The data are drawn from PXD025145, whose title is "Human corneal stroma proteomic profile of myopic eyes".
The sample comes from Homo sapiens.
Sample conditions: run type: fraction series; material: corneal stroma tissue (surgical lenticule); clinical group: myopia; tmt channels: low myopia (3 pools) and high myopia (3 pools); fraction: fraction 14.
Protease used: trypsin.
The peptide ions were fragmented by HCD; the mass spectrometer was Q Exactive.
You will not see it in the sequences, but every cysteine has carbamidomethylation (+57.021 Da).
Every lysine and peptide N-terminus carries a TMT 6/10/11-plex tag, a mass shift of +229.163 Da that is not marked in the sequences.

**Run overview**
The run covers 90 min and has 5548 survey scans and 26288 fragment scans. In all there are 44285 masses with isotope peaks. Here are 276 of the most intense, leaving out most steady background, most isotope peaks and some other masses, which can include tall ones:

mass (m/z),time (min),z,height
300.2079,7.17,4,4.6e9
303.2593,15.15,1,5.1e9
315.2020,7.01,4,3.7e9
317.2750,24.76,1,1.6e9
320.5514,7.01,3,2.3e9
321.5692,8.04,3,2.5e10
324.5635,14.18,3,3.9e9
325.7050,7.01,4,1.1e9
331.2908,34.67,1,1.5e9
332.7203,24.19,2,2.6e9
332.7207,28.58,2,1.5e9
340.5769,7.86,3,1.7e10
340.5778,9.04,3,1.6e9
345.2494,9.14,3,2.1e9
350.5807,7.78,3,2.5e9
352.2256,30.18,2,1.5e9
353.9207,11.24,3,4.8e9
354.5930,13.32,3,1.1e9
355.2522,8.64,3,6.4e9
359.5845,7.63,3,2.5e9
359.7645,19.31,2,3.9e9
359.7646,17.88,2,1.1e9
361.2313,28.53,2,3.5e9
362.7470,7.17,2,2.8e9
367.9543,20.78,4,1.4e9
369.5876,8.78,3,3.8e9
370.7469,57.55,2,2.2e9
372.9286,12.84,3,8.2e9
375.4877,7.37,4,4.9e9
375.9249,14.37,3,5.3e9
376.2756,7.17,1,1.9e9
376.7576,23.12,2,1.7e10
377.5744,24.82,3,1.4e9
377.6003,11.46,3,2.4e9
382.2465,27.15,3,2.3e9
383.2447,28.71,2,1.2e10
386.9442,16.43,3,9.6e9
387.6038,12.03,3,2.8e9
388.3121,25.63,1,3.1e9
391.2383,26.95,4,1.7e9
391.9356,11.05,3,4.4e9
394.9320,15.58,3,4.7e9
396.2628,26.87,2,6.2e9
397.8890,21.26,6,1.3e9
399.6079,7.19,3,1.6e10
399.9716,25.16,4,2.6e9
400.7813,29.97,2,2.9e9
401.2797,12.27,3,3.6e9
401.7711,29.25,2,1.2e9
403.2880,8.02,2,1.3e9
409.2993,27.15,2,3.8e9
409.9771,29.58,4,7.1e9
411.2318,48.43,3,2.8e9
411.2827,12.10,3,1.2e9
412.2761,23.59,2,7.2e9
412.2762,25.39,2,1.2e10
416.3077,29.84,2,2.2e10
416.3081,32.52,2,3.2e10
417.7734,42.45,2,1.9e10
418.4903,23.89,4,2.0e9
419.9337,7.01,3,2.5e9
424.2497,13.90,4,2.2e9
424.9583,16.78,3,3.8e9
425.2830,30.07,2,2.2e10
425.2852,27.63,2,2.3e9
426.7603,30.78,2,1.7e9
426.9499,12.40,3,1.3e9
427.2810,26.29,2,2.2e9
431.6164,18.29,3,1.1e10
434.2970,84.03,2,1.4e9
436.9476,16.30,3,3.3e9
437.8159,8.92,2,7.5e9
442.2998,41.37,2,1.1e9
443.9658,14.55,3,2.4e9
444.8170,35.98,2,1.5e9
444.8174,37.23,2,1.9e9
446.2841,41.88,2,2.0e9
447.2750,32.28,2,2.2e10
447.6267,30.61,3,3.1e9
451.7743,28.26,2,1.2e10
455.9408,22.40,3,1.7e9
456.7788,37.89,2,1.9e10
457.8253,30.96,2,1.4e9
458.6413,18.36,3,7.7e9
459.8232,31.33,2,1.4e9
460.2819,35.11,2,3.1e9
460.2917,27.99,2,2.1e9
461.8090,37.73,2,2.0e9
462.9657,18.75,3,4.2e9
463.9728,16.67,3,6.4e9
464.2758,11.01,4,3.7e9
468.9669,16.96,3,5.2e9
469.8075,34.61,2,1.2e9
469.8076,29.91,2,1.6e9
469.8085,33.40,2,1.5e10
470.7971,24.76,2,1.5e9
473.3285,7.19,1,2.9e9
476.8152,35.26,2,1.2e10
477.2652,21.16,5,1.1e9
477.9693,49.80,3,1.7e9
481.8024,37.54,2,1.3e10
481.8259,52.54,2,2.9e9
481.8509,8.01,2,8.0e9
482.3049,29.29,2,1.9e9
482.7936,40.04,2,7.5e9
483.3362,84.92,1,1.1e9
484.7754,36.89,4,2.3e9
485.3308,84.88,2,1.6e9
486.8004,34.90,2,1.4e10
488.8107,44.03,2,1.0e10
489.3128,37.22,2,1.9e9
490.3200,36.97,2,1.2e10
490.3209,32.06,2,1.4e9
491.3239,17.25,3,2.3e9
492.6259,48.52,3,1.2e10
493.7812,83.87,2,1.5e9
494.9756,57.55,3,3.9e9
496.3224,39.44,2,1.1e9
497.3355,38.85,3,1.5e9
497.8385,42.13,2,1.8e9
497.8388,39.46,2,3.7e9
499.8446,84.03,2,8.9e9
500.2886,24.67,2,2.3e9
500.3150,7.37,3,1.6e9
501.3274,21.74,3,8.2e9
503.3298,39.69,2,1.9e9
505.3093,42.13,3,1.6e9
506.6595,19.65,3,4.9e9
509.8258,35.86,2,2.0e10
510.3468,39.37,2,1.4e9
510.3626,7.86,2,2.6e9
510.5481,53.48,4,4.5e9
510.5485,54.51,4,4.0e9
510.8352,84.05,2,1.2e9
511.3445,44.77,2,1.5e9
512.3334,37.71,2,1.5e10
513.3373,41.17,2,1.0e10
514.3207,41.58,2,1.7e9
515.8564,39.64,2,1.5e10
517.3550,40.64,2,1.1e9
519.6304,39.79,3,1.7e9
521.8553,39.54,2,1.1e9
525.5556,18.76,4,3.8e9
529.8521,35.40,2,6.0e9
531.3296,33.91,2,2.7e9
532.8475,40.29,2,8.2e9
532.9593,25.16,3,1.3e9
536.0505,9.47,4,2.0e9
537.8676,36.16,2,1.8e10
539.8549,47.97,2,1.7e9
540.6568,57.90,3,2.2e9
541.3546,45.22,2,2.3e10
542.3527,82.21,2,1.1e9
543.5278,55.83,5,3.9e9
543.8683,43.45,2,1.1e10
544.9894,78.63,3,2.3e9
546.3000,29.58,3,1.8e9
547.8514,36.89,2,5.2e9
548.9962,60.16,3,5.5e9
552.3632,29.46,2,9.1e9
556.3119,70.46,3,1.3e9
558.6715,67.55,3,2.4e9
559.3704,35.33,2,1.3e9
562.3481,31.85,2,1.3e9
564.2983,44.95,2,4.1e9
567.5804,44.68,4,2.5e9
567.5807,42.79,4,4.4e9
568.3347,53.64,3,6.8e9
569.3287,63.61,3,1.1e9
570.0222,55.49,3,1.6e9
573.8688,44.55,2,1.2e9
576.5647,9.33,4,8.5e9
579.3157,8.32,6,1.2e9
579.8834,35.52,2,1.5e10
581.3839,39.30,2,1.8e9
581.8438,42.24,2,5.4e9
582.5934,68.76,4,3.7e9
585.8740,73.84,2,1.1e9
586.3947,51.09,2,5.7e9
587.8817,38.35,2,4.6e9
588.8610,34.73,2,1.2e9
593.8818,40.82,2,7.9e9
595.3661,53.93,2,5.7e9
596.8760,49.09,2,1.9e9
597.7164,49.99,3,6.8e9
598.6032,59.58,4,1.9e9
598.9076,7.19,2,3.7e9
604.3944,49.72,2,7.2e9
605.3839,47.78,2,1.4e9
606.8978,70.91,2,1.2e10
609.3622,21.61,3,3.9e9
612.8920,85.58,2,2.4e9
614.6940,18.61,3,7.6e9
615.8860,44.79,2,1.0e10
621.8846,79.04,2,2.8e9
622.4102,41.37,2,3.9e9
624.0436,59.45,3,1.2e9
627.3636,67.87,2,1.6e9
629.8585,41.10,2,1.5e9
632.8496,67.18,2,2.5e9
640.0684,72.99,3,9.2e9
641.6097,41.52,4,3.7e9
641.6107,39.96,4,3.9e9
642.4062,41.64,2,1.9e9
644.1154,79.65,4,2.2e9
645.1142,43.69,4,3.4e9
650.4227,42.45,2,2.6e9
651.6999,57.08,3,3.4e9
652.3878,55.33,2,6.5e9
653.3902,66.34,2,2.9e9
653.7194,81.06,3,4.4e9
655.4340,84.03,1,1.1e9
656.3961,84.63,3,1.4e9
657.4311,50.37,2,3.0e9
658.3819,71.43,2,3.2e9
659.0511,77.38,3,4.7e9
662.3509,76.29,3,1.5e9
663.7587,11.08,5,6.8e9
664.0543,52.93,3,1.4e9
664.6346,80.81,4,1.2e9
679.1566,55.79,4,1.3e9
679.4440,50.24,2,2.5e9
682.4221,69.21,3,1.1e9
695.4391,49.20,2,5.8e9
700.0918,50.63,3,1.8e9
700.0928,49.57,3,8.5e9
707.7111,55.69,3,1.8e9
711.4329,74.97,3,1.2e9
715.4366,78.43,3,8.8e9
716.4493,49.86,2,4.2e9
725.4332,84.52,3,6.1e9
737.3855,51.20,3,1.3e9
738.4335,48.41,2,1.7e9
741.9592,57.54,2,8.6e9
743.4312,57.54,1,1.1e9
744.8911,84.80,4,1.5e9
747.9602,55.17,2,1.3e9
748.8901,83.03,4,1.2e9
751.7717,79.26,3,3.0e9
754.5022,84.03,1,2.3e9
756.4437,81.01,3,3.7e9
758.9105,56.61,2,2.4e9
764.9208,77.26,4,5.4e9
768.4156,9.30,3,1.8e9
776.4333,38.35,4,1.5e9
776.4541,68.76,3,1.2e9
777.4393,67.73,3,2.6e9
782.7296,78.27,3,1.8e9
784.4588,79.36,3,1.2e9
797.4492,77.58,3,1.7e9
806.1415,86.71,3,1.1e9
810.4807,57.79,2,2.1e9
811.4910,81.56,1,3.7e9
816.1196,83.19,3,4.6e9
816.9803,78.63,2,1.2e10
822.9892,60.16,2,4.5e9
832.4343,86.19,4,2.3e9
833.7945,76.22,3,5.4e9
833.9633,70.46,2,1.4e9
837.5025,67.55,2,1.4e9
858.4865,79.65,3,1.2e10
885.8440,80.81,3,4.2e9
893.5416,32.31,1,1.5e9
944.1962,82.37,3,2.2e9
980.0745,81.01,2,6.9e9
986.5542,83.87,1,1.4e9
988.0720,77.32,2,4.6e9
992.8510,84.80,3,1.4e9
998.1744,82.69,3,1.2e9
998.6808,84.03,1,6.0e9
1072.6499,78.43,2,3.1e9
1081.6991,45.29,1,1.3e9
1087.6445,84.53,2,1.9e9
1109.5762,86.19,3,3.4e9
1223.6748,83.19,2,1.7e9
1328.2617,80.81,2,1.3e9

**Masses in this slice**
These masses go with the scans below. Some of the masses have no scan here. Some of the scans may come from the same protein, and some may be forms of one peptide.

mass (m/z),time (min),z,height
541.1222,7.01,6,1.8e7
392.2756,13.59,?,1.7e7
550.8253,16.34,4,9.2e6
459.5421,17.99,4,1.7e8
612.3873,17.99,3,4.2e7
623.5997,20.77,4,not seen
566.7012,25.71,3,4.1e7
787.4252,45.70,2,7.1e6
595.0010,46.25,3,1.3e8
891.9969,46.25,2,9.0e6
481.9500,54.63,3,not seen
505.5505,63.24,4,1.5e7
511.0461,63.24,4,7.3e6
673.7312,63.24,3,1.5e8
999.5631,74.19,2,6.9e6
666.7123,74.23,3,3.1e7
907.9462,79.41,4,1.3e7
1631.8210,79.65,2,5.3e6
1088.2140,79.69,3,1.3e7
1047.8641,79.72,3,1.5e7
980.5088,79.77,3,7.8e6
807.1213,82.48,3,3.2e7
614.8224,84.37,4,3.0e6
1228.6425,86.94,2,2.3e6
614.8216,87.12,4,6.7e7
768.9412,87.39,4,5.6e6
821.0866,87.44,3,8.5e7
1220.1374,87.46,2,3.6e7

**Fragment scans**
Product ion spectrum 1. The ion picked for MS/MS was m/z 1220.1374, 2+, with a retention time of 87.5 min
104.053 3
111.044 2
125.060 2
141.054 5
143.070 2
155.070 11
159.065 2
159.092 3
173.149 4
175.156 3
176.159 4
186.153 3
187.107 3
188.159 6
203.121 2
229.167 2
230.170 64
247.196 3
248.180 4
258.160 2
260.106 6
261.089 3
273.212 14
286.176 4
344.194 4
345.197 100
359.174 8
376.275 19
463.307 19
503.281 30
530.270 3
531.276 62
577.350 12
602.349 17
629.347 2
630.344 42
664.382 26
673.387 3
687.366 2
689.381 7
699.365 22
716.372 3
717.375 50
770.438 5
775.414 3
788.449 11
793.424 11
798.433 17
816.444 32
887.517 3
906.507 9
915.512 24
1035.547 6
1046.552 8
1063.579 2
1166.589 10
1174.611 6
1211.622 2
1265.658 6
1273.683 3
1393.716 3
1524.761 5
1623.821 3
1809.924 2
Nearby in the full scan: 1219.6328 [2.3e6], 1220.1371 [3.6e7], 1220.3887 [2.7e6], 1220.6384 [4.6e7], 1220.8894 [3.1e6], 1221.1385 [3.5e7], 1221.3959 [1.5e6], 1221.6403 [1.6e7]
Fragment assignments:
| m/z | ion |
|---|---|
| 376.275 | y1 |
| 463.307 | y2 |
| 577.350 | y3 |
| 664.382 | y4 |
| 793.424 | y5 |
| 906.507 | y6 |
| 1035.547 | y7 |
| 1166.589 | y8 |
| 1265.658 | y9 |
| 1393.716 | y10 |
| 1524.761 | y11 |
| 1623.821 | y12 |
| 1809.924 | y14 |
| 345.197 | b1 |
| 531.276 | b2 |
| 630.344 | b3 |
| 717.375 | b4 |
| 816.444 | b5 |
| 915.512 | b6 |
| 1046.552 | b7 |
| 1174.611 | b8 |
| 1273.683 | b9 |
| 775.414 | y5-H2O |
| 699.365 | b4-H2O |
| 798.433 | b5-H2O |
| 503.281 | a2 |
| 602.349 | a3 |
| 689.381 | a4 |
| 788.449 | a5 |
| 887.517 | a6 |
| 1211.622 | precursor-NH3^2 |
| 187.107 | int VS |
| 260.106 | int MQ |
| 261.089 | int ME |
| 286.176 | int VSV |
| 359.174 | int VMQ |
| 104.053 | imm. M |
| 159.092 | imm. W |
| 230.170 | intact tag |
Proposed peptides:
1) DWVSVVMQVMELESNSK (99%)
Protein: Angiopoietin-related protein 7 (ANGPTL7, O43827)

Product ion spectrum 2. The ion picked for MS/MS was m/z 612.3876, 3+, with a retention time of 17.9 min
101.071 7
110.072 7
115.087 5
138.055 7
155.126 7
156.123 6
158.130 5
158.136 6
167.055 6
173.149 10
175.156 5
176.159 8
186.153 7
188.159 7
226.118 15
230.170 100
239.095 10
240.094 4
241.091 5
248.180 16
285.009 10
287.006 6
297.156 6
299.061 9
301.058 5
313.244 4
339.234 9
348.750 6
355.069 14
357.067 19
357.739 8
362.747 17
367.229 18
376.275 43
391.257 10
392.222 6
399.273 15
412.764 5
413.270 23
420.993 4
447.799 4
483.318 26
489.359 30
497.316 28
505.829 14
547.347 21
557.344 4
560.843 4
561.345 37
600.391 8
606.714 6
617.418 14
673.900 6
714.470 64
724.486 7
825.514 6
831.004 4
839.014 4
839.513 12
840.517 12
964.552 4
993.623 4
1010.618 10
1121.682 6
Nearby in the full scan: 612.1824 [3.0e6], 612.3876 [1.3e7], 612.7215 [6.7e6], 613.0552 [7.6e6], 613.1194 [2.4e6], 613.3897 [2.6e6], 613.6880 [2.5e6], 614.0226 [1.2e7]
Fragment assignments:
| m/z | ion |
|---|---|
| 376.275 | y1 |
| 489.359 | y2 |
| 617.418 | y3 |
| 714.470 | y4 |
| 357.739 | y4^2 |
| 1010.618 | y7 |
| 367.229 | b1 |
| 724.486 | b2 |
| 362.747 | b2^2 |
| 413.270 | b3^2 |
| 993.623 | b5 |
| 497.316 | b5^2 |
| 1121.682 | b6 |
| 561.345 | b6^2 |
| 673.900 | b8^2 |
| 600.391 | y3-NH3 |
| 339.234 | a1 |
| 606.714 | precursor-NH3^3 |
| 226.118 | int QP |
| 297.156 | int PAQ |
| 101.071 | imm. Q |
| 110.072 | imm. H |
| 230.170 | intact tag |
Proposed peptides:
1) HKTPAQPQLK (99%)
Protein: Angiopoietin-related protein 7 (ANGPTL7, O43827)

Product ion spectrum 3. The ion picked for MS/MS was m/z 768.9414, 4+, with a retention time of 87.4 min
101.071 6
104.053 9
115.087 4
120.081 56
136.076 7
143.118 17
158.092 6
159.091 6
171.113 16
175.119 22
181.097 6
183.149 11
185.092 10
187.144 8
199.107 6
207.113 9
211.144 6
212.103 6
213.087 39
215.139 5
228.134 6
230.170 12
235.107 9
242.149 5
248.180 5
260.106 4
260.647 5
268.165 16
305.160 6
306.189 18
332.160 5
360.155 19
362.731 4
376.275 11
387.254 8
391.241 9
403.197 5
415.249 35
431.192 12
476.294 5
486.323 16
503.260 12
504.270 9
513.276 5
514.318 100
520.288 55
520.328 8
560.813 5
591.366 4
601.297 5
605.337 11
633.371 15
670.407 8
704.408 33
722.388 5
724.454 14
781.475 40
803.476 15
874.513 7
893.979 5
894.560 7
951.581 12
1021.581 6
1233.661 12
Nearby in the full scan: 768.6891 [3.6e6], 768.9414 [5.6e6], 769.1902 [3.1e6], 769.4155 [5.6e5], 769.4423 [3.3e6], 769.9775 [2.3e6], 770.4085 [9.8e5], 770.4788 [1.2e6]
Fragment assignments:
| m/z | ion |
|---|---|
| 376.275 | y1 |
| 520.328 | y3 |
| 591.366 | y4 |
| 513.276 | b7^2 |
| 605.337 | b9^2 |
| 803.476 | b13^2 |
| 504.270 | b7-H2O^2 |
| 560.813 | b8-H2O^2 |
| 136.076 | imm. Y |
| 230.170 | intact tag |
Proposed peptides:
1) LHLETDSLALVALGALDTALYAAGSK selected as M+1 (60%)
2) anything else (40%)
Protein: Complement C4-A (C4A, P0C0L4) (or a close relative), if the peptide is right

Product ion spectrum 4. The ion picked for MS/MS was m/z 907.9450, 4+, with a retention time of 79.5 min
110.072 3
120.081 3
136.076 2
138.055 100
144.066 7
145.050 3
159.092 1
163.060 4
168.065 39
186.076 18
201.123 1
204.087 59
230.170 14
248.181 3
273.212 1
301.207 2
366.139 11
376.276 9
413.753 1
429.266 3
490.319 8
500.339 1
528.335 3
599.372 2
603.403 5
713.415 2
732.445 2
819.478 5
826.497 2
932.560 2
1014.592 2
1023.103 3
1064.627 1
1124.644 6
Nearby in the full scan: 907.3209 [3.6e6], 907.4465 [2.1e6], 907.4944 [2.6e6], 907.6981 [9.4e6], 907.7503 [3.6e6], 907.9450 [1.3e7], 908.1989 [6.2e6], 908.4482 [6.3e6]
Fragment assignments:
| m/z | ion |
|---|---|
| 376.276 | y1 |
| 490.319 | y2 |
| 603.403 | y3 |
| 732.445 | y4 |
| 819.478 | y5 |
| 932.560 | y6 |
| 301.207 | b1 |
| 429.266 | b2 |
| 528.335 | b3 |
| 599.372 | b4 |
| 713.415 | b5 |
| 826.497 | b6 |
| 273.212 | a1 |
| 500.339 | a3 |
| 138.055 | HexNAc fragment |
| 144.066 | HexNAc fragment |
| 168.065 | HexNAc-2H2O |
| 186.076 | HexNAc-H2O |
| 204.087 | HexNAc |
| 366.139 | HexHexNAc |
| 1023.103 | Y0^2 |
| 1124.644 | Y1^2 |
| 201.123 | int LS |
| 230.170 | intact tag |
Proposed peptides:
1) AQVAN[Glycan:HexNAc3Hex6]LSSLLSELNK selected as M+2 (90%)
Protein: Angiopoietin-related protein 7 (ANGPTL7, O43827)

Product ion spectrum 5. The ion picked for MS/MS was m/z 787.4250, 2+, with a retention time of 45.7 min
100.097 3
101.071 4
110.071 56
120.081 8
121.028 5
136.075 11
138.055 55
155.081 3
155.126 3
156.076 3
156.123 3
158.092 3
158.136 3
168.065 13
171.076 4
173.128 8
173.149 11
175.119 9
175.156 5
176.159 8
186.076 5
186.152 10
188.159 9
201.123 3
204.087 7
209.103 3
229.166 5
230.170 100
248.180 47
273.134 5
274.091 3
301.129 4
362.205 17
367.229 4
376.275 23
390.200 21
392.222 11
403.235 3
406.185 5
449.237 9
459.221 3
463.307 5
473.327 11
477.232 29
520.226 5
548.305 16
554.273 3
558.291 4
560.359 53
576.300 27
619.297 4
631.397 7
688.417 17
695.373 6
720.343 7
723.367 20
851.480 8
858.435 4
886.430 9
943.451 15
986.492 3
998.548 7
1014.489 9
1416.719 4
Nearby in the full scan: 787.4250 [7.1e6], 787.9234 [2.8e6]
Fragment assignments:
| m/z | ion |
|---|---|
| 376.275 | y1 |
| 463.307 | y2 |
| 560.359 | y3 |
| 631.397 | y4 |
| 688.417 | y5 |
| 851.480 | y6 |
| 998.548 | y7 |
| 390.200 | b1 |
| 477.232 | b2 |
| 576.300 | b3 |
| 723.367 | b4 |
| 886.430 | b5 |
| 943.451 | b6 |
| 1014.489 | b7 |
| 459.221 | b2-H2O |
| 558.291 | b3-H2O |
| 362.205 | a1 |
| 449.237 | a2 |
| 548.305 | a3 |
| 695.373 | a4 |
| 858.435 | a5 |
| 986.492 | a7 |
| 120.081 | imm. F |
| 136.075 | imm. Y |
| 230.170 | intact tag |
Proposed peptides:
1) CSVFYGAPSK (99%)
Protein: Complement C4-A (C4A, P0C0L4) (or a close relative)

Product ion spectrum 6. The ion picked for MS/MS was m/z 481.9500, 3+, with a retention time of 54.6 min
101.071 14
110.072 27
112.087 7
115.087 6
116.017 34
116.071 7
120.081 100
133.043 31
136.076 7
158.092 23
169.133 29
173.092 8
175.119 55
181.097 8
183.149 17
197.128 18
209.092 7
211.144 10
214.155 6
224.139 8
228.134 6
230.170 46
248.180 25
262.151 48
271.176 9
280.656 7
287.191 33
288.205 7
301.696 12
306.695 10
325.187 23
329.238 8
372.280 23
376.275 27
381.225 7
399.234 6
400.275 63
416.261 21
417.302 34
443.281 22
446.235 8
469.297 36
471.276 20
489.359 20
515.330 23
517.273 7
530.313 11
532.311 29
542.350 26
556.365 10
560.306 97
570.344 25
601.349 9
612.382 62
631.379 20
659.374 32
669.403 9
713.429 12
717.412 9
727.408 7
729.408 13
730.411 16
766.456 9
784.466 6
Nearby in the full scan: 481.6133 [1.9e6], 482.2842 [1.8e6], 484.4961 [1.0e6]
Fragment assignments:
| m/z | ion |
|---|---|
| 175.119 | y1 |
| 288.205 | y2 |
| 416.261 | y3 |
| 515.330 | y4 |
| 612.382 | y5 |
| 306.695 | y5^2 |
| 713.429 | y6 |
| 784.466 | y7 |
| 287.191 | b1 |
| 400.275 | b2 |
| 560.306 | b3 |
| 659.374 | b4 |
| 730.411 | b5 |
| 158.092 | y1-NH3 |
| 271.176 | y2-NH3 |
| 399.234 | y3-NH3 |
| 766.456 | y7-H2O |
| 372.280 | a2 |
| 532.311 | a3 |
| 631.379 | a4 |
| 325.187 | int PVQ |
| 101.071 | imm. Q |
| 112.087 | imm. R-NH3 |
| 133.043 | imm. C(cam) |
| 230.170 | intact tag |
Proposed peptides:
1) GLCVATPVQLR selected as M+1 (99%)
Protein: Complement C4-A (C4A, P0C0L4) (or a close relative)

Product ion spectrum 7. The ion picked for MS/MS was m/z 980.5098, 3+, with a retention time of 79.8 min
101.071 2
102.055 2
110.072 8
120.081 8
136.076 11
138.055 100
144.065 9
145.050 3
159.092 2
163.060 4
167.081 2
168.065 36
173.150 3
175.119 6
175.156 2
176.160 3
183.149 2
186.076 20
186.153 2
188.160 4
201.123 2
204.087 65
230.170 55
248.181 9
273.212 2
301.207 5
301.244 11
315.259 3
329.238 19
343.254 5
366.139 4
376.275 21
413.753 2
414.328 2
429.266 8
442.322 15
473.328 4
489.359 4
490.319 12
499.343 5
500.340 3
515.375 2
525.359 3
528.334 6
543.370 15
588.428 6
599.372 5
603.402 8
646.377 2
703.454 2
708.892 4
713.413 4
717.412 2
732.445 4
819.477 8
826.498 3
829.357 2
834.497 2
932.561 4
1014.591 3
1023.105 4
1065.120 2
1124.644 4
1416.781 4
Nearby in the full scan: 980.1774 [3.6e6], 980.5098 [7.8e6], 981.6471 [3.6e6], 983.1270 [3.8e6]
Fragment assignments:
| m/z | ion |
|---|---|
| 376.275 | y1 |
| 490.319 | y2 |
| 603.402 | y3 |
| 732.445 | y4 |
| 819.477 | y5 |
| 932.561 | y6 |
| 301.207 | b1 |
| 429.266 | b2 |
| 528.334 | b3 |
| 599.372 | b4 |
| 713.413 | b5 |
| 826.498 | b6 |
| 273.212 | a1 |
| 500.340 | a3 |
| 138.055 | HexNAc fragment |
| 144.065 | HexNAc fragment |
| 168.065 | HexNAc-2H2O |
| 186.076 | HexNAc-H2O |
| 204.087 | HexNAc |
| 366.139 | HexHexNAc |
| 1023.105 | Y0^2 |
| 1124.644 | Y1^2 |
| 201.123 | int LS |
| 101.071 | imm. Q |
| 102.055 | imm. E |
| 230.170 | intact tag |
Proposed peptides:
1) AQVAN[Glycan:HexNAc2Hex3]LSSLLSELNK selected as M+2 (90%)
Protein: Angiopoietin-related protein 7 (ANGPTL7, O43827)

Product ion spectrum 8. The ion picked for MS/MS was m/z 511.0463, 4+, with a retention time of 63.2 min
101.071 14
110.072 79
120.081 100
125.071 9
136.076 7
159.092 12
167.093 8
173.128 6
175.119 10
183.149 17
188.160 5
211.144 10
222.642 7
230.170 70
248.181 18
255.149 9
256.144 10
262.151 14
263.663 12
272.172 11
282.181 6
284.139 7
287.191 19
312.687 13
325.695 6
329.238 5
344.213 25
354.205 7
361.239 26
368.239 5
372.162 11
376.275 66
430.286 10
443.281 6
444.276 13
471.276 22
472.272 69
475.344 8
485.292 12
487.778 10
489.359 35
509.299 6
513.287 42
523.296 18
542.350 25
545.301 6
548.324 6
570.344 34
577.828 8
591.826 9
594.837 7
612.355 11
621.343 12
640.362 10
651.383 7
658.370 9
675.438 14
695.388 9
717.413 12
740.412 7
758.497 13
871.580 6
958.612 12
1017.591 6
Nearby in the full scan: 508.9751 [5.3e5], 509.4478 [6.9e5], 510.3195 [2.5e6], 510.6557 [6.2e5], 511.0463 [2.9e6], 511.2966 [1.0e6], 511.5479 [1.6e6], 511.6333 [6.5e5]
Fragment assignments: nothing assigned
Proposed peptides: no peptide assigned

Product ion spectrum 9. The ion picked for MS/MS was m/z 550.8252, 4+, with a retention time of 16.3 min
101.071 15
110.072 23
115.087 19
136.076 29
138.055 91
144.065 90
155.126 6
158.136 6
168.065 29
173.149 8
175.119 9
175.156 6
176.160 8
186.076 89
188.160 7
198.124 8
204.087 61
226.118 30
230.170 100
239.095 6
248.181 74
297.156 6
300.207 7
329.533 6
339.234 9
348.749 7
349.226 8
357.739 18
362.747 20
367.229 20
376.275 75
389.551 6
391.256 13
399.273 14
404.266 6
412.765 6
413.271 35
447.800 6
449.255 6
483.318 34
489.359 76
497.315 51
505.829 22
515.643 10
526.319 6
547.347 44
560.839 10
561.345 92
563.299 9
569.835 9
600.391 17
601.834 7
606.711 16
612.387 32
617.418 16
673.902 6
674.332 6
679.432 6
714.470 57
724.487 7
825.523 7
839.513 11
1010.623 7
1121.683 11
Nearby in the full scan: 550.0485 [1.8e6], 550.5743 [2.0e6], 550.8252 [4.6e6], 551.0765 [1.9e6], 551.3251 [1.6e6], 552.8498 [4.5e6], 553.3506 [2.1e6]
Fragment assignments:
| m/z | ion |
|---|---|
| 376.275 | y1 |
| 489.359 | y2 |
| 617.418 | y3 |
| 714.470 | y4 |
| 357.739 | y4^2 |
| 1010.623 | y7 |
| 367.229 | b1 |
| 724.487 | b2 |
| 362.747 | b2^2 |
| 413.271 | b3^2 |
| 497.315 | b5^2 |
| 1121.683 | b6 |
| 561.345 | b6^2 |
| 673.902 | b8^2 |
| 600.391 | y3-NH3 |
| 349.226 | y4-NH3^2 |
| 404.266 | b3-H2O^2 |
| 339.234 | a1 |
| 138.055 | HexNAc fragment |
| 144.065 | HexNAc fragment |
| 168.065 | HexNAc-2H2O |
| 186.076 | HexNAc-H2O |
| 204.087 | HexNAc |
| 612.387 | Y0^3 |
| 198.124 | int QP-CO |
| 226.118 | int QP |
| 297.156 | int PAQ |
| 101.071 | imm. Q |
| 110.072 | imm. H |
| 230.170 | intact tag |
Proposed peptides:
1) HKT[Glycan:O-HexNAc1Hex1]PAQPQLK (90%)
Protein: Angiopoietin-related protein 7 (ANGPTL7, O43827)

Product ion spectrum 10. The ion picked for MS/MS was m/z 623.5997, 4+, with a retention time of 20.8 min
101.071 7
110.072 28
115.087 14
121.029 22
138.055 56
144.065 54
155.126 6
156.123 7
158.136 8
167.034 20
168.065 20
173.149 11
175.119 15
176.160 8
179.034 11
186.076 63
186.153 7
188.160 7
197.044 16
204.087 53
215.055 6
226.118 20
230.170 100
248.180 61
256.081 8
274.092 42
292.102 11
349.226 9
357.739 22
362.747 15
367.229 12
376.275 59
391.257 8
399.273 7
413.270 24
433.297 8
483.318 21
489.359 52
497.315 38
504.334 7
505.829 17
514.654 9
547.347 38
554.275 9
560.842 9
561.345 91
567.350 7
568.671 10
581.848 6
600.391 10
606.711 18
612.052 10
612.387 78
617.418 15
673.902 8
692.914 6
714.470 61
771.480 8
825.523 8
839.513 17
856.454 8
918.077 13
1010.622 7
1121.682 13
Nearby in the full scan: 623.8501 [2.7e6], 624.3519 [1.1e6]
Fragment assignments:
| m/z | ion |
|---|---|
| 376.275 | y1 |
| 489.359 | y2 |
| 617.418 | y3 |
| 714.470 | y4 |
| 357.739 | y4^2 |
| 1010.622 | y7 |
| 367.229 | b1 |
| 362.747 | b2^2 |
| 413.270 | b3^2 |
| 497.315 | b5^2 |
| 1121.682 | b6 |
| 561.345 | b6^2 |
| 673.902 | b8^2 |
| 600.391 | y3-NH3 |
| 349.226 | y4-NH3^2 |
| 138.055 | HexNAc fragment |
| 144.065 | HexNAc fragment |
| 168.065 | HexNAc-2H2O |
| 186.076 | HexNAc-H2O |
| 204.087 | HexNAc |
| 274.092 | NeuAc-H2O |
| 292.102 | NeuAc |
| 612.387 | Y0^3 |
| 918.077 | Y0^2 |
| 226.118 | int QP |
| 101.071 | imm. Q |
| 110.072 | imm. H |
| 230.170 | intact tag |
Proposed peptides:
1) HKT[Glycan:O-HexNAc1Hex1NeuAc1]PAQPQLK (90%)
Protein: Angiopoietin-related protein 7 (ANGPTL7, O43827)

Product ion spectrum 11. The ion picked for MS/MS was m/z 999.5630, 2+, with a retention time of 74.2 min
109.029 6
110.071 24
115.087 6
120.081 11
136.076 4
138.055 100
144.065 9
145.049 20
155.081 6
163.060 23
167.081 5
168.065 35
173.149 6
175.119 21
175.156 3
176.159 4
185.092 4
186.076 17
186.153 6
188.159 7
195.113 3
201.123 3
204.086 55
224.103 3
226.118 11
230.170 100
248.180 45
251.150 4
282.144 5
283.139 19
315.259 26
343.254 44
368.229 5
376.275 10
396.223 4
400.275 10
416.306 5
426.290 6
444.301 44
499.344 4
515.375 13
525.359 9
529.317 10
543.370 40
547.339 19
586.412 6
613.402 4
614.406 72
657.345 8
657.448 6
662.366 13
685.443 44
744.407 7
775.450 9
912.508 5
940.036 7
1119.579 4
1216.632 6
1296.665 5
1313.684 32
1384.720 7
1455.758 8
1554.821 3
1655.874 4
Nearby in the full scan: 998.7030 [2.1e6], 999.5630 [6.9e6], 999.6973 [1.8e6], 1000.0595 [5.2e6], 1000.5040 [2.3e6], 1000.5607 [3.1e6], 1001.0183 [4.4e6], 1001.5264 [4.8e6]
Fragment assignments:
| m/z | ion |
|---|---|
| 175.119 | y1 |
| 1119.579 | y11 |
| 1216.632 | y12 |
| 1313.684 | y13 |
| 657.345 | y13^2 |
| 1384.720 | y14 |
| 1455.758 | y15 |
| 1554.821 | y16 |
| 1655.874 | y17 |
| 343.254 | b1 |
| 444.301 | b2 |
| 543.370 | b3 |
| 614.406 | b4 |
| 685.443 | b5 |
| 1296.665 | y13-NH3 |
| 426.290 | b2-H2O |
| 525.359 | b3-H2O |
| 315.259 | a1 |
| 416.306 | a2 |
| 515.375 | a3 |
| 586.412 | a4 |
| 657.448 | a5 |
| 282.144 | int PPS |
| 120.081 | imm. F |
| 230.170 | intact tag |
Proposed peptides:
1) LTVAAPPSGGPGFLSIER (90%)
Protein: Complement C4-A (C4A, P0C0L4) (or a close relative)

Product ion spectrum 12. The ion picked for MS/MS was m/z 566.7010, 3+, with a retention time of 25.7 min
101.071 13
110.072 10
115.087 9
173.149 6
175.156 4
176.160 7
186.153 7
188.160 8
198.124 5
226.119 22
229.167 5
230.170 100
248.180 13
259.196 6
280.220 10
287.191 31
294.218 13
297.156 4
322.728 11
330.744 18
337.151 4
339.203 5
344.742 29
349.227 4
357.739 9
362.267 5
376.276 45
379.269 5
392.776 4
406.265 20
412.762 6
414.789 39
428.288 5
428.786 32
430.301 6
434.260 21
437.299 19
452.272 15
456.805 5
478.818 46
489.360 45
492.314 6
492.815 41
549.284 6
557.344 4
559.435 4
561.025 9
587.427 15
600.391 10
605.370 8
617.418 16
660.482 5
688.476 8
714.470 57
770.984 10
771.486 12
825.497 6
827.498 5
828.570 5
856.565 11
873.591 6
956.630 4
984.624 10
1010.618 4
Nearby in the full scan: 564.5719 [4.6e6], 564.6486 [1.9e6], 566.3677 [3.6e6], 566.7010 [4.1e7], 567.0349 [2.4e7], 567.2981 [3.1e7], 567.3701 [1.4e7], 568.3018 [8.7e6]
Compared with scan 2, the neutral mass is about 137.06 Da lighter. The peaks in common include that scan's y1, y2, y3, y4, y4^2 and y7. Shifted by that mass, divided by the ion's charge: that scan's b2 to 587.427 (b1 here), b2^2 to 294.218 (b1^2 here), b3^2 to 344.742 (b2^2 here), b5 to 856.565 (b4 here), b5^2 to 428.786 (b4^2 here).
Fragment assignments:
| m/z | ion |
|---|---|
| 376.276 | y1 |
| 489.360 | y2 |
| 617.418 | y3 |
| 714.470 | y4 |
| 357.739 | y4^2 |
| 1010.618 | y7 |
| 587.427 | b1 |
| 294.218 | b1^2 |
| 688.476 | b2 |
| 344.742 | b2^2 |
| 856.565 | b4 |
| 428.786 | b4^2 |
| 984.624 | b5 |
| 492.815 | b5^2 |
| 605.370 | b7^2 |
| 600.391 | y3-NH3 |
| 349.227 | y4-NH3^2 |
| 825.497 | y5-NH3 |
| 559.435 | a1 |
| 660.482 | a2 |
| 828.570 | a4 |
| 956.630 | a5 |
| 561.025 | precursor-NH3^3 |
| 198.124 | int QP-CO |
| 226.119 | int QP |
| 297.156 | int PAQ |
| 339.203 | int PQL |
| 101.071 | imm. Q |
| 230.170 | intact tag |
Proposed peptides:
1) KTPAQPQLK (99%)
Protein: Angiopoietin-related protein 7 (ANGPTL7, O43827)

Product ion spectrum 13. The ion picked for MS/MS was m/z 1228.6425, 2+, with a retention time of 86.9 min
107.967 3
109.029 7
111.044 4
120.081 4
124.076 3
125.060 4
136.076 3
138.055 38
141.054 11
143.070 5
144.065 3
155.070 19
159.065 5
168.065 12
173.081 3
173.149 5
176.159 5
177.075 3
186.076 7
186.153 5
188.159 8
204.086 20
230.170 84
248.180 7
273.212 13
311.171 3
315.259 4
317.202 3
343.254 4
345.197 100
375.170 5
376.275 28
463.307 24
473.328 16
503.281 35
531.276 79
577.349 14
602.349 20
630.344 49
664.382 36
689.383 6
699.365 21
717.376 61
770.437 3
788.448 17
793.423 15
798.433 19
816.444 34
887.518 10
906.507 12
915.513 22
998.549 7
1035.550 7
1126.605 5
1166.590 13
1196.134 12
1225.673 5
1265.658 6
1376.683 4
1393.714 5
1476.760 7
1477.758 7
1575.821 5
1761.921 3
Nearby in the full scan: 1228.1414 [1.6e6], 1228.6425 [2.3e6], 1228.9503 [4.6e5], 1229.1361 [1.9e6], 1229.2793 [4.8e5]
Fragment assignments:
| m/z | ion |
|---|---|
| 376.275 | y1 |
| 463.307 | y2 |
| 577.349 | y3 |
| 664.382 | y4 |
| 793.423 | y5 |
| 906.507 | y6 |
| 1035.550 | y7 |
| 1166.590 | y8 |
| 1265.658 | y9 |
| 1393.714 | y10 |
| 345.197 | b1 |
| 531.276 | b2 |
| 630.344 | b3 |
| 717.376 | b4 |
| 816.444 | b5 |
| 915.513 | b6 |
| 1376.683 | y10-NH3 |
| 1476.760 | y11-CH4SO |
| 1575.821 | y12-CH4SO |
| 1761.921 | y14-CH4SO |
| 699.365 | b4-H2O |
| 798.433 | b5-H2O |
| 998.549 | b7-CH4SO |
| 1126.605 | b8-CH4SO |
| 1225.673 | b9-CH4SO |
| 317.202 | a1 |
| 503.281 | a2 |
| 602.349 | a3 |
| 689.383 | a4 |
| 788.448 | a5 |
| 887.518 | a6 |
| 1196.134 | precursor-CH4SO^2 |
| 375.170 | int VM[Oxidation]Q |
| 230.170 | intact tag |
| 1477.758 | y11-CH4SO M+1 |
Proposed peptides:
1) DWVSVVM[Oxidation]QVMELESNSK selected as M+1 (90%)
Protein: Angiopoietin-related protein 7 (ANGPTL7, O43827)

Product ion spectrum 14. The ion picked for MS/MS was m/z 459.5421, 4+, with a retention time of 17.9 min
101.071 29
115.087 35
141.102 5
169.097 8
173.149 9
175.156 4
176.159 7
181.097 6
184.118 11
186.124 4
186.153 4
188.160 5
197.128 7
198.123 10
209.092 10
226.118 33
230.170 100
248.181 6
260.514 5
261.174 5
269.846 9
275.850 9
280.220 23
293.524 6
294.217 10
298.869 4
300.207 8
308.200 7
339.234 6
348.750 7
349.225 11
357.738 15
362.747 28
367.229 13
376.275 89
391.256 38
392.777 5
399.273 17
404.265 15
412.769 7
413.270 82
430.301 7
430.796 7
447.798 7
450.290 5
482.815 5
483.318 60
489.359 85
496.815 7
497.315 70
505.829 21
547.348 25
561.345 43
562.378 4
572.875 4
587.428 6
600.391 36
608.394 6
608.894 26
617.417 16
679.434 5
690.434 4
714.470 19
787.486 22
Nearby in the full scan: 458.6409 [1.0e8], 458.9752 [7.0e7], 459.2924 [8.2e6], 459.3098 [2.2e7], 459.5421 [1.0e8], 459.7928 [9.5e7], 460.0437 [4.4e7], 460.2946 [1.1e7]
Same neutral mass as scan 2, in a different charge state and at about the same time. Recurring here: scan 2's b3^2, b5^2, b6^2, y1, y2, y3, y4 and y4^2.
Fragment assignments:
| m/z | ion |
|---|---|
| 376.275 | y1 |
| 489.359 | y2 |
| 617.417 | y3 |
| 714.470 | y4 |
| 357.738 | y4^2 |
| 367.229 | b1 |
| 184.118 | b1^2 |
| 362.747 | b2^2 |
| 413.270 | b3^2 |
| 275.850 | b3^3 |
| 308.200 | b4^3 |
| 497.315 | b5^2 |
| 561.345 | b6^2 |
| 600.391 | y3-NH3 |
| 349.225 | y4-NH3^2 |
| 404.265 | b3-H2O^2 |
| 339.234 | a1 |
| 141.102 | int PA-CO |
| 169.097 | int PA |
| 198.123 | int QP-CO |
| 226.118 | int QP |
| 101.071 | imm. Q |
| 230.170 | intact tag |
Proposed peptides:
1) HKTPAQPQLK (99%)
Protein: Angiopoietin-related protein 7 (ANGPTL7, O43827)

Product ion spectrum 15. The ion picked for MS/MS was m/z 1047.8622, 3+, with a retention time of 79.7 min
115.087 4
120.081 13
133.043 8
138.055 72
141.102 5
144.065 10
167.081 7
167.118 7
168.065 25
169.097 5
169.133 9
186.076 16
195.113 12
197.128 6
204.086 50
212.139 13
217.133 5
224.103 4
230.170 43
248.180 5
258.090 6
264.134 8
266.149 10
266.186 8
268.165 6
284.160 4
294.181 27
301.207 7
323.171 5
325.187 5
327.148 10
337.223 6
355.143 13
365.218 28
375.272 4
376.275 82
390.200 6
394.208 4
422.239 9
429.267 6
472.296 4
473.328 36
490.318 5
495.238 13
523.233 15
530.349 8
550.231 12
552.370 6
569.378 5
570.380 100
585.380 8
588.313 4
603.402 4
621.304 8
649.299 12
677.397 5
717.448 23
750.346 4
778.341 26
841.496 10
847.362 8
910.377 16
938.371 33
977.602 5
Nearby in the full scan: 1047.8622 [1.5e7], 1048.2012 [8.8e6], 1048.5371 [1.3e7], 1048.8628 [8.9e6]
Fragment assignments: nothing assigned
Proposed peptides: unknown

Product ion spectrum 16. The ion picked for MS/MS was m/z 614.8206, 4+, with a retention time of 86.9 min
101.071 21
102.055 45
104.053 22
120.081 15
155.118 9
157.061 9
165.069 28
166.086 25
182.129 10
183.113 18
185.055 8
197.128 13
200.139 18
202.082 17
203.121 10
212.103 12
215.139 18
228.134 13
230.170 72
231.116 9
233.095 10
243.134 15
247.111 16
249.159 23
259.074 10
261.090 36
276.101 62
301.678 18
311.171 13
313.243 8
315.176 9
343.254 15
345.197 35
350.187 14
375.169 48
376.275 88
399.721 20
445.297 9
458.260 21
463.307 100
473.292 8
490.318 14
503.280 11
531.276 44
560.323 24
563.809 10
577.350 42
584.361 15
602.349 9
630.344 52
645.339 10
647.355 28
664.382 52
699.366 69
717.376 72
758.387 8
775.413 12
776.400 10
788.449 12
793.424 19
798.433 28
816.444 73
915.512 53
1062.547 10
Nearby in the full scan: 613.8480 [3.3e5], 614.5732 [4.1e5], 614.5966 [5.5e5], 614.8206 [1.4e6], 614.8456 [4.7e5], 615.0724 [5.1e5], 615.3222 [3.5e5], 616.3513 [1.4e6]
Fragment assignments:
| m/z | ion |
|---|---|
| 376.275 | y1 |
| 463.307 | y2 |
| 577.350 | y3 |
| 664.382 | y4 |
| 793.424 | y5 |
| 345.197 | b1 |
| 531.276 | b2 |
| 630.344 | b3 |
| 717.376 | b4 |
| 816.444 | b5 |
| 915.512 | b6 |
| 1062.547 | b7 |
| 445.297 | y2-H2O |
| 560.323 | y3-NH3 |
| 647.355 | y4-NH3 |
| 775.413 | y5-H2O |
| 776.400 | y5-NH3 |
| 699.366 | b4-H2O |
| 798.433 | b5-H2O |
| 503.280 | a2 |
| 602.349 | a3 |
| 788.449 | a5 |
| 200.139 | int QV-CO |
| 202.082 | int SN |
| 203.121 | int VM-CO |
| 215.139 | int EL-CO |
| 228.134 | int QV |
| 231.116 | int VM |
| 233.095 | int ME-CO |
| 243.134 | int EL |
| 247.111 | int VM[Oxidation] |
| 261.090 | int ME |
| 276.101 | int M[Oxidation]Q |
| 375.169 | int VM[Oxidation]Q |
| 101.071 | imm. Q |
| 102.055 | imm. E |
| 104.053 | imm. M |
| 230.170 | intact tag |
Proposed peptides:
1) DWVSVVM[Oxidation]QVMELESNSK selected as M+1 (95%)
2) DWVSVVMQVM[Oxidation]ELESNSK selected as M+1 (5%)
Too few site-determining ions to place the modification firmly.
Protein: Angiopoietin-related protein 7 (ANGPTL7, O43827)

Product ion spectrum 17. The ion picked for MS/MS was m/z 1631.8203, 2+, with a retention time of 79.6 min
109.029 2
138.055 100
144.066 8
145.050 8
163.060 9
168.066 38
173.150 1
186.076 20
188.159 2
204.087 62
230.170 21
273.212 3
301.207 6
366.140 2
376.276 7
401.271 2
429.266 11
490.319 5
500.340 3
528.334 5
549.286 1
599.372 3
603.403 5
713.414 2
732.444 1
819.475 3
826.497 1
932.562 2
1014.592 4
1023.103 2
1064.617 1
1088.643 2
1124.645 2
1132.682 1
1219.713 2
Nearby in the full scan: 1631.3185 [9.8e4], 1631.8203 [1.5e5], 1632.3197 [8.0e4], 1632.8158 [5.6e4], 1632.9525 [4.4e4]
Fragment assignments:
| m/z | ion |
|---|---|
| 376.276 | y1 |
| 490.319 | y2 |
| 603.403 | y3 |
| 732.444 | y4 |
| 819.475 | y5 |
| 932.562 | y6 |
| 1132.682 | y8 |
| 1219.713 | y9 |
| 301.207 | b1 |
| 429.266 | b2 |
| 528.334 | b3 |
| 599.372 | b4 |
| 713.414 | b5 |
| 826.497 | b6 |
| 273.212 | a1 |
| 401.271 | a2 |
| 500.340 | a3 |
| 138.055 | HexNAc fragment |
| 144.066 | HexNAc fragment |
| 168.066 | HexNAc-2H2O |
| 186.076 | HexNAc-H2O |
| 204.087 | HexNAc |
| 366.140 | HexHexNAc |
| 1023.103 | Y0^2 |
| 1124.645 | Y1^2 |
| 230.170 | intact tag |
Proposed peptides:
1) AQVAN[Glycan:HexNAc2Hex5]LSSLLSELNK selected as M+1 (90%)
Protein: Angiopoietin-related protein 7 (ANGPTL7, O43827)

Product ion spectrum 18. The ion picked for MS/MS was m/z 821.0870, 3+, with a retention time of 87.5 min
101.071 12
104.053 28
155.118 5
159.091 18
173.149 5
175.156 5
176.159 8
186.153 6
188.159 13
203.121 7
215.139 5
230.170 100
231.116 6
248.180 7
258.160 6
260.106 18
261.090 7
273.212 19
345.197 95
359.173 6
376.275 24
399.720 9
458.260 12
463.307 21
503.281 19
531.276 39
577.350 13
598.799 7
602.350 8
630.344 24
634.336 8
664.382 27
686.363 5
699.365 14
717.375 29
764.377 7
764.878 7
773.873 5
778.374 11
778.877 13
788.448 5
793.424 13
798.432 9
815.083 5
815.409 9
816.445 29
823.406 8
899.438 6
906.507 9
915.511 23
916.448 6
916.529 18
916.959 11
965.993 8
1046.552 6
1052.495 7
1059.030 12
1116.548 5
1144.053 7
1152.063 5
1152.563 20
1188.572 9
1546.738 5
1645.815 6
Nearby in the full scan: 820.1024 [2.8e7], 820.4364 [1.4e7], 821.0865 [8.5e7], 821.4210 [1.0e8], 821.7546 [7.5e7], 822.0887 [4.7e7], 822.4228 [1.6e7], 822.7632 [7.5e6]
Fragment assignments: nothing assigned
Proposed peptides: no confident match

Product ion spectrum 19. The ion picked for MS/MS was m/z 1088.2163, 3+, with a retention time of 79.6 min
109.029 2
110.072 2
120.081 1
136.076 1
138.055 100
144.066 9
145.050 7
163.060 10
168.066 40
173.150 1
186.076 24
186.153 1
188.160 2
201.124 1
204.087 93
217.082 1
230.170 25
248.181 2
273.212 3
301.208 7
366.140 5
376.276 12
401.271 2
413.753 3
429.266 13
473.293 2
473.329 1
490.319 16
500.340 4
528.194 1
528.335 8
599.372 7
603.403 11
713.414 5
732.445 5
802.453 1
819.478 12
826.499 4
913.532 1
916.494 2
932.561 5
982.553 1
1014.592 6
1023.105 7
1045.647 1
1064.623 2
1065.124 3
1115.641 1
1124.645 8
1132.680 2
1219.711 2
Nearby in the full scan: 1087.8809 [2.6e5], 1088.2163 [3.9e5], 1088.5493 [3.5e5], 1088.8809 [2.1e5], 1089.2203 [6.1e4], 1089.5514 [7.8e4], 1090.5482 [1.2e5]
Fragment assignments:
| m/z | ion |
|---|---|
| 376.276 | y1 |
| 490.319 | y2 |
| 603.403 | y3 |
| 732.445 | y4 |
| 819.478 | y5 |
| 932.561 | y6 |
| 1045.647 | y7 |
| 1132.680 | y8 |
| 1219.711 | y9 |
| 301.208 | b1 |
| 429.266 | b2 |
| 528.335 | b3 |
| 599.372 | b4 |
| 713.414 | b5 |
| 826.499 | b6 |
| 913.532 | b7 |
| 473.293 | y2-NH3 |
| 802.453 | y5-NH3 |
| 982.553 | b8-H2O |
| 273.212 | a1 |
| 401.271 | a2 |
| 500.340 | a3 |
| 138.055 | HexNAc fragment |
| 144.066 | HexNAc fragment |
| 168.066 | HexNAc-2H2O |
| 186.076 | HexNAc-H2O |
| 204.087 | HexNAc |
| 366.140 | HexHexNAc |
| 528.194 | Hex2HexNAc |
| 1023.105 | Y0^2 |
| 1124.645 | Y1^2 |
| 201.124 | int LS |
| 217.082 | int SE |
| 230.170 | intact tag |
Proposed peptides:
1) AQVAN[Glycan:HexNAc2Hex5]LSSLLSELNK selected as M+1 (90%)
Protein: Angiopoietin-related protein 7 (ANGPTL7, O43827)

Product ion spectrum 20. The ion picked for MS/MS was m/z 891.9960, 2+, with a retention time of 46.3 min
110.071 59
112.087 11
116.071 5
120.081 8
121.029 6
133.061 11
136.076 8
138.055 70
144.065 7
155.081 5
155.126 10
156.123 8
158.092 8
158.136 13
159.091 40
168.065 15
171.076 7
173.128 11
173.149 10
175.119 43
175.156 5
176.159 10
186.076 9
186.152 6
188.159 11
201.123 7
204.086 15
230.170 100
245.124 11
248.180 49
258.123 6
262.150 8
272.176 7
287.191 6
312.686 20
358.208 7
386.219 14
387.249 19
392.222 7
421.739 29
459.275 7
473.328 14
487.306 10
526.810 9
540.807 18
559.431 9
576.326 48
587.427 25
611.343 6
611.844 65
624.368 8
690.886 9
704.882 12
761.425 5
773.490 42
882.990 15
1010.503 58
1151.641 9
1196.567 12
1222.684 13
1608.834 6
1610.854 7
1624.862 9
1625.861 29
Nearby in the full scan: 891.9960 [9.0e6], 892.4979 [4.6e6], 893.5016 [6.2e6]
Fragment assignments:
| m/z | ion |
|---|---|
| 175.119 | y1 |
| 262.150 | y2 |
| 1010.503 | y9 |
| 1196.567 | y11 |
| 587.427 | b1 |
| 773.490 | b3 |
| 540.807 | b6^2 |
| 1151.641 | b7 |
| 576.326 | b7^2 |
| 1222.684 | b8 |
| 611.844 | b8^2 |
| 704.882 | b9^2 |
| 761.425 | b10^2 |
| 158.092 | y1-NH3 |
| 245.124 | y2-NH3 |
| 358.208 | y3-NH3 |
| 559.431 | a1 |
| 882.990 | precursor-H2O^2 |
| 112.087 | imm. R-NH3 |
| 136.076 | imm. Y |
| 159.091 | imm. W |
| 230.170 | intact tag |
Proposed peptides:
1) KADGSYAAWLSR (99%)
Protein: Complement C4-A (C4A, P0C0L4) (or a close relative)

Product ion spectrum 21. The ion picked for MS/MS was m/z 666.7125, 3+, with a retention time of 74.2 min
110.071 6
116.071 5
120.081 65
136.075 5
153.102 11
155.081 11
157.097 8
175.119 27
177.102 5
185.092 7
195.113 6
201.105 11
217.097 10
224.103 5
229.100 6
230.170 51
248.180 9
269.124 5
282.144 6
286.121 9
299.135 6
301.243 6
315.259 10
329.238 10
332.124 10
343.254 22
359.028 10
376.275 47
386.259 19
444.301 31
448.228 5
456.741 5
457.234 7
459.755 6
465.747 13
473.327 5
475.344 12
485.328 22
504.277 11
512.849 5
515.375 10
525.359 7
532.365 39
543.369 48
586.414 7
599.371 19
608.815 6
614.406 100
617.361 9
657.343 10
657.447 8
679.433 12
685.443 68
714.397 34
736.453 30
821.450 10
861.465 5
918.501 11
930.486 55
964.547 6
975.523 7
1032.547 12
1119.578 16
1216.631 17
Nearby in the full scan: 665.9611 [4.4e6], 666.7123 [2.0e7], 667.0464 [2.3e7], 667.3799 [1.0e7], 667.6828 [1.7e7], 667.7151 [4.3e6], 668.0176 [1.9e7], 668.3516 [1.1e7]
Same neutral mass as scan 11, at another charge and at about the same time. The peaks in common include scan 11's b2, b3, b4, b5, y1, y11, y12 and y13^2.
Fragment assignments:
| m/z | ion |
|---|---|
| 175.119 | y1 |
| 504.277 | y4 |
| 617.361 | y5 |
| 821.450 | y7 |
| 918.501 | y8 |
| 459.755 | y8^2 |
| 975.523 | y9 |
| 1032.547 | y10 |
| 1119.578 | y11 |
| 1216.631 | y12 |
| 608.815 | y12^2 |
| 657.343 | y13^2 |
| 343.254 | b1 |
| 444.301 | b2 |
| 543.369 | b3 |
| 614.406 | b4 |
| 685.443 | b5 |
| 525.359 | b3-H2O |
| 315.259 | a1 |
| 515.375 | a3 |
| 586.414 | a4 |
| 657.447 | a5 |
| 155.081 | int GP |
| 157.097 | int PS-CO |
| 185.092 | int PS |
| 195.113 | int PP |
| 269.124 | int GGPG |
| 282.144 | int PPS |
| 299.135 | int PSGG |
| 120.081 | imm. F |
| 230.170 | intact tag |
Proposed peptides:
1) LTVAAPPSGGPGFLSIER (99%)
Protein: Complement C4-A (C4A, P0C0L4) (or a close relative)

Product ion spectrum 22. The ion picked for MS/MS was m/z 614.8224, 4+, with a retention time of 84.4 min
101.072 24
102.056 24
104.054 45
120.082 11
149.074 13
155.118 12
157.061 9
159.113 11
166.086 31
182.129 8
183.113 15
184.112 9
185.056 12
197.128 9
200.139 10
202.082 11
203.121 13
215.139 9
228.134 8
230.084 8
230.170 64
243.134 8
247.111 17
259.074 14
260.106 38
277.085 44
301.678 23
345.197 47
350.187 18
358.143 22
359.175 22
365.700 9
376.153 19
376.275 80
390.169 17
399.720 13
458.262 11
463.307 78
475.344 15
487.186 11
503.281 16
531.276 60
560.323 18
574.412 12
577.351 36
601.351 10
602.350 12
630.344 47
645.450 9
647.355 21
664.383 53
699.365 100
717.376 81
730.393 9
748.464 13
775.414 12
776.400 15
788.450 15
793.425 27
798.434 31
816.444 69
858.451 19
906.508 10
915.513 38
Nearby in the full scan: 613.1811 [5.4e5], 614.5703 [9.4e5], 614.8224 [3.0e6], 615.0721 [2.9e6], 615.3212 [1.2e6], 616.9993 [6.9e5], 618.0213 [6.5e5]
Fragment assignments:
| m/z | ion |
|---|---|
| 376.275 | y1 |
| 463.307 | y2 |
| 577.351 | y3 |
| 664.383 | y4 |
| 793.425 | y5 |
| 906.508 | y6 |
| 345.197 | b1 |
| 531.276 | b2 |
| 630.344 | b3 |
| 717.376 | b4 |
| 816.444 | b5 |
| 915.513 | b6 |
| 560.323 | y3-NH3 |
| 647.355 | y4-NH3 |
| 775.414 | y5-H2O |
| 776.400 | y5-NH3 |
| 699.365 | b4-H2O |
| 798.434 | b5-H2O |
| 503.281 | a2 |
| 602.350 | a3 |
| 788.450 | a5 |
| 200.139 | int QV-CO |
| 202.082 | int SN |
| 215.139 | int EL-CO |
| 228.134 | int QV |
| 243.134 | int EL |
| 247.111 | int VM[Oxidation] |
| 359.175 | int QVM |
| 101.072 | imm. Q |
| 102.056 | imm. E |
| 104.054 | imm. M |
| 230.170 | intact tag |
Proposed peptides:
1) DWVSVVM[Oxidation]QVMELESNSK selected as M+1 (60%)
2) DWVSVVMQVM[Oxidation]ELESNSK selected as M+1 (40%)
Too few site-determining ions to place the modification firmly.
Protein: Angiopoietin-related protein 7 (ANGPTL7, O43827)

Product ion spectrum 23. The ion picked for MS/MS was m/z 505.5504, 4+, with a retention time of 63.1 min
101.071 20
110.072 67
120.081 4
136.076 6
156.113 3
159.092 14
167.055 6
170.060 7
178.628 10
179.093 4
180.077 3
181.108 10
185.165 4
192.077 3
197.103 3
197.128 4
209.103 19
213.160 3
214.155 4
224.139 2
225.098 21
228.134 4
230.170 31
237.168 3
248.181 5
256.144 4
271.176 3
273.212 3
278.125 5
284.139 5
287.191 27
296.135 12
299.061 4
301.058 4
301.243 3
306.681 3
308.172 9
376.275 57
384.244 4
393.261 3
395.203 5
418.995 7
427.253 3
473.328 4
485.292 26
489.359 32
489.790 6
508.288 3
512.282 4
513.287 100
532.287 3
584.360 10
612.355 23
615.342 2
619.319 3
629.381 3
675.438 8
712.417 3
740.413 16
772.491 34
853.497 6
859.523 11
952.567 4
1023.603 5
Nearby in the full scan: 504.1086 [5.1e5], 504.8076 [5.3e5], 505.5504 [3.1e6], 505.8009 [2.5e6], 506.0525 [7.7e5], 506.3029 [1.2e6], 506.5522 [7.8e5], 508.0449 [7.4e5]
Fragment assignments:
| m/z | ion |
|---|---|
| 376.275 | y1 |
| 489.359 | y2 |
| 675.438 | y3 |
| 772.491 | y4 |
| 859.523 | y5 |
| 287.191 | b1 |
| 384.244 | b2 |
| 513.287 | b3 |
| 612.355 | b4 |
| 740.413 | b5 |
| 853.497 | b6 |
| 952.567 | b7 |
| 1023.603 | b8 |
| 489.790 | y6-H2O^2 |
| 615.342 | b10-H2O^2 |
| 485.292 | a3 |
| 584.360 | a4 |
| 712.417 | a5 |
| 181.108 | int AH-CO |
| 185.165 | int LV-CO |
| 197.103 | int HS-CO |
| 209.103 | int AH |
| 213.160 | int LV |
| 225.098 | int HS |
| 228.134 | int VQ |
| 256.144 | int PW-CO |
| 278.125 | int AHS-H2O |
| 284.139 | int PW |
| 296.135 | int AHS |
| 308.172 | int VAH |
| 395.203 | int VAHS |
| 101.071 | imm. Q |
| 110.072 | imm. H |
| 159.092 | imm. W |
| 230.170 | intact tag |
Proposed peptides:
1) GPEVQLVAHSPWLK (99%)
Protein: Complement C4-A (C4A, P0C0L4) (or a close relative)

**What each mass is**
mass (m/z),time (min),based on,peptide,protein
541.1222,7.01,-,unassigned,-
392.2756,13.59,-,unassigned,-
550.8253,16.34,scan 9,HKT[Glycan:O-HexNAc1Hex1]PAQPQLK,ANGPTL7
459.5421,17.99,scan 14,HKTPAQPQLK,ANGPTL7
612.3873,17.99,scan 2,HKTPAQPQLK,ANGPTL7
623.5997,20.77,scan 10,HKT[Glycan:O-HexNAc1Hex1NeuAc1]PAQPQLK,ANGPTL7
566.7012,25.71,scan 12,KTPAQPQLK,ANGPTL7
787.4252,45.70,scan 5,CSVFYGAPSK,C4A (or a close relative)
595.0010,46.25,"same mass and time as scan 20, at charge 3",KADGSYAAWLSR,C4A (or a close relative)
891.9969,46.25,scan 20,KADGSYAAWLSR,C4A (or a close relative)
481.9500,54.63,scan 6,GLCVATPVQLR selected as M+1,C4A (or a close relative)
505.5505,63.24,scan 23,GPEVQLVAHSPWLK,C4A (or a close relative)
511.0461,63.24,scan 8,unassigned,-
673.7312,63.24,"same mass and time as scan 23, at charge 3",GPEVQLVAHSPWLK,C4A (or a close relative)
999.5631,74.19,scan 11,LTVAAPPSGGPGFLSIER,C4A (or a close relative)
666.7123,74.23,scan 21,LTVAAPPSGGPGFLSIER,C4A (or a close relative)
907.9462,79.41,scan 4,AQVAN[Glycan:HexNAc3Hex6]LSSLLSELNK selected as M+2,ANGPTL7
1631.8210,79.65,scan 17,AQVAN[Glycan:HexNAc2Hex5]LSSLLSELNK selected as M+1,ANGPTL7
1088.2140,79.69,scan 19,AQVAN[Glycan:HexNAc2Hex5]LSSLLSELNK selected as M+1,ANGPTL7
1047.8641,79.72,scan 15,unassigned,-
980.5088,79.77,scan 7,AQVAN[Glycan:HexNAc2Hex3]LSSLLSELNK selected as M+2,ANGPTL7
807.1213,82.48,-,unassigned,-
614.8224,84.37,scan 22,DWVSVVM[Oxidation]QVMELESNSK selected as M+1 (site uncertain),ANGPTL7
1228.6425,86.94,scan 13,DWVSVVM[Oxidation]QVMELESNSK selected as M+1,ANGPTL7
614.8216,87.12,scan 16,DWVSVVM[Oxidation]QVMELESNSK selected as M+1 (site uncertain),ANGPTL7
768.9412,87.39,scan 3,LHLETDSLALVALGALDTALYAAGSK selected as M+1 (uncertain),"C4A (or a close relative), if the peptide is right"
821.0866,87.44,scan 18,unassigned,-
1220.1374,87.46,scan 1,DWVSVVMQVMELESNSK,ANGPTL7

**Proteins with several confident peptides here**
- Scans 1, 2, 4, 7, 9, 10, 12, 13, 14, 16, 17, 19 and 22: 4 peptides of Angiopoietin-related protein 7 (ANGPTL7, O43827). These scans cover residues 32-41, 54-68 and 73-89 of its 346 residues.
- Scans 5, 6, 11, 20, 21 and 23: 5 peptides of Complement C4-A (C4A, P0C0L4). These scans cover residues 105-118, 460-477, 818-828, 1061-1072 and 1566-1575 of its 1744 residues. Each could also come from a close relative. Scan 3 may belong here too.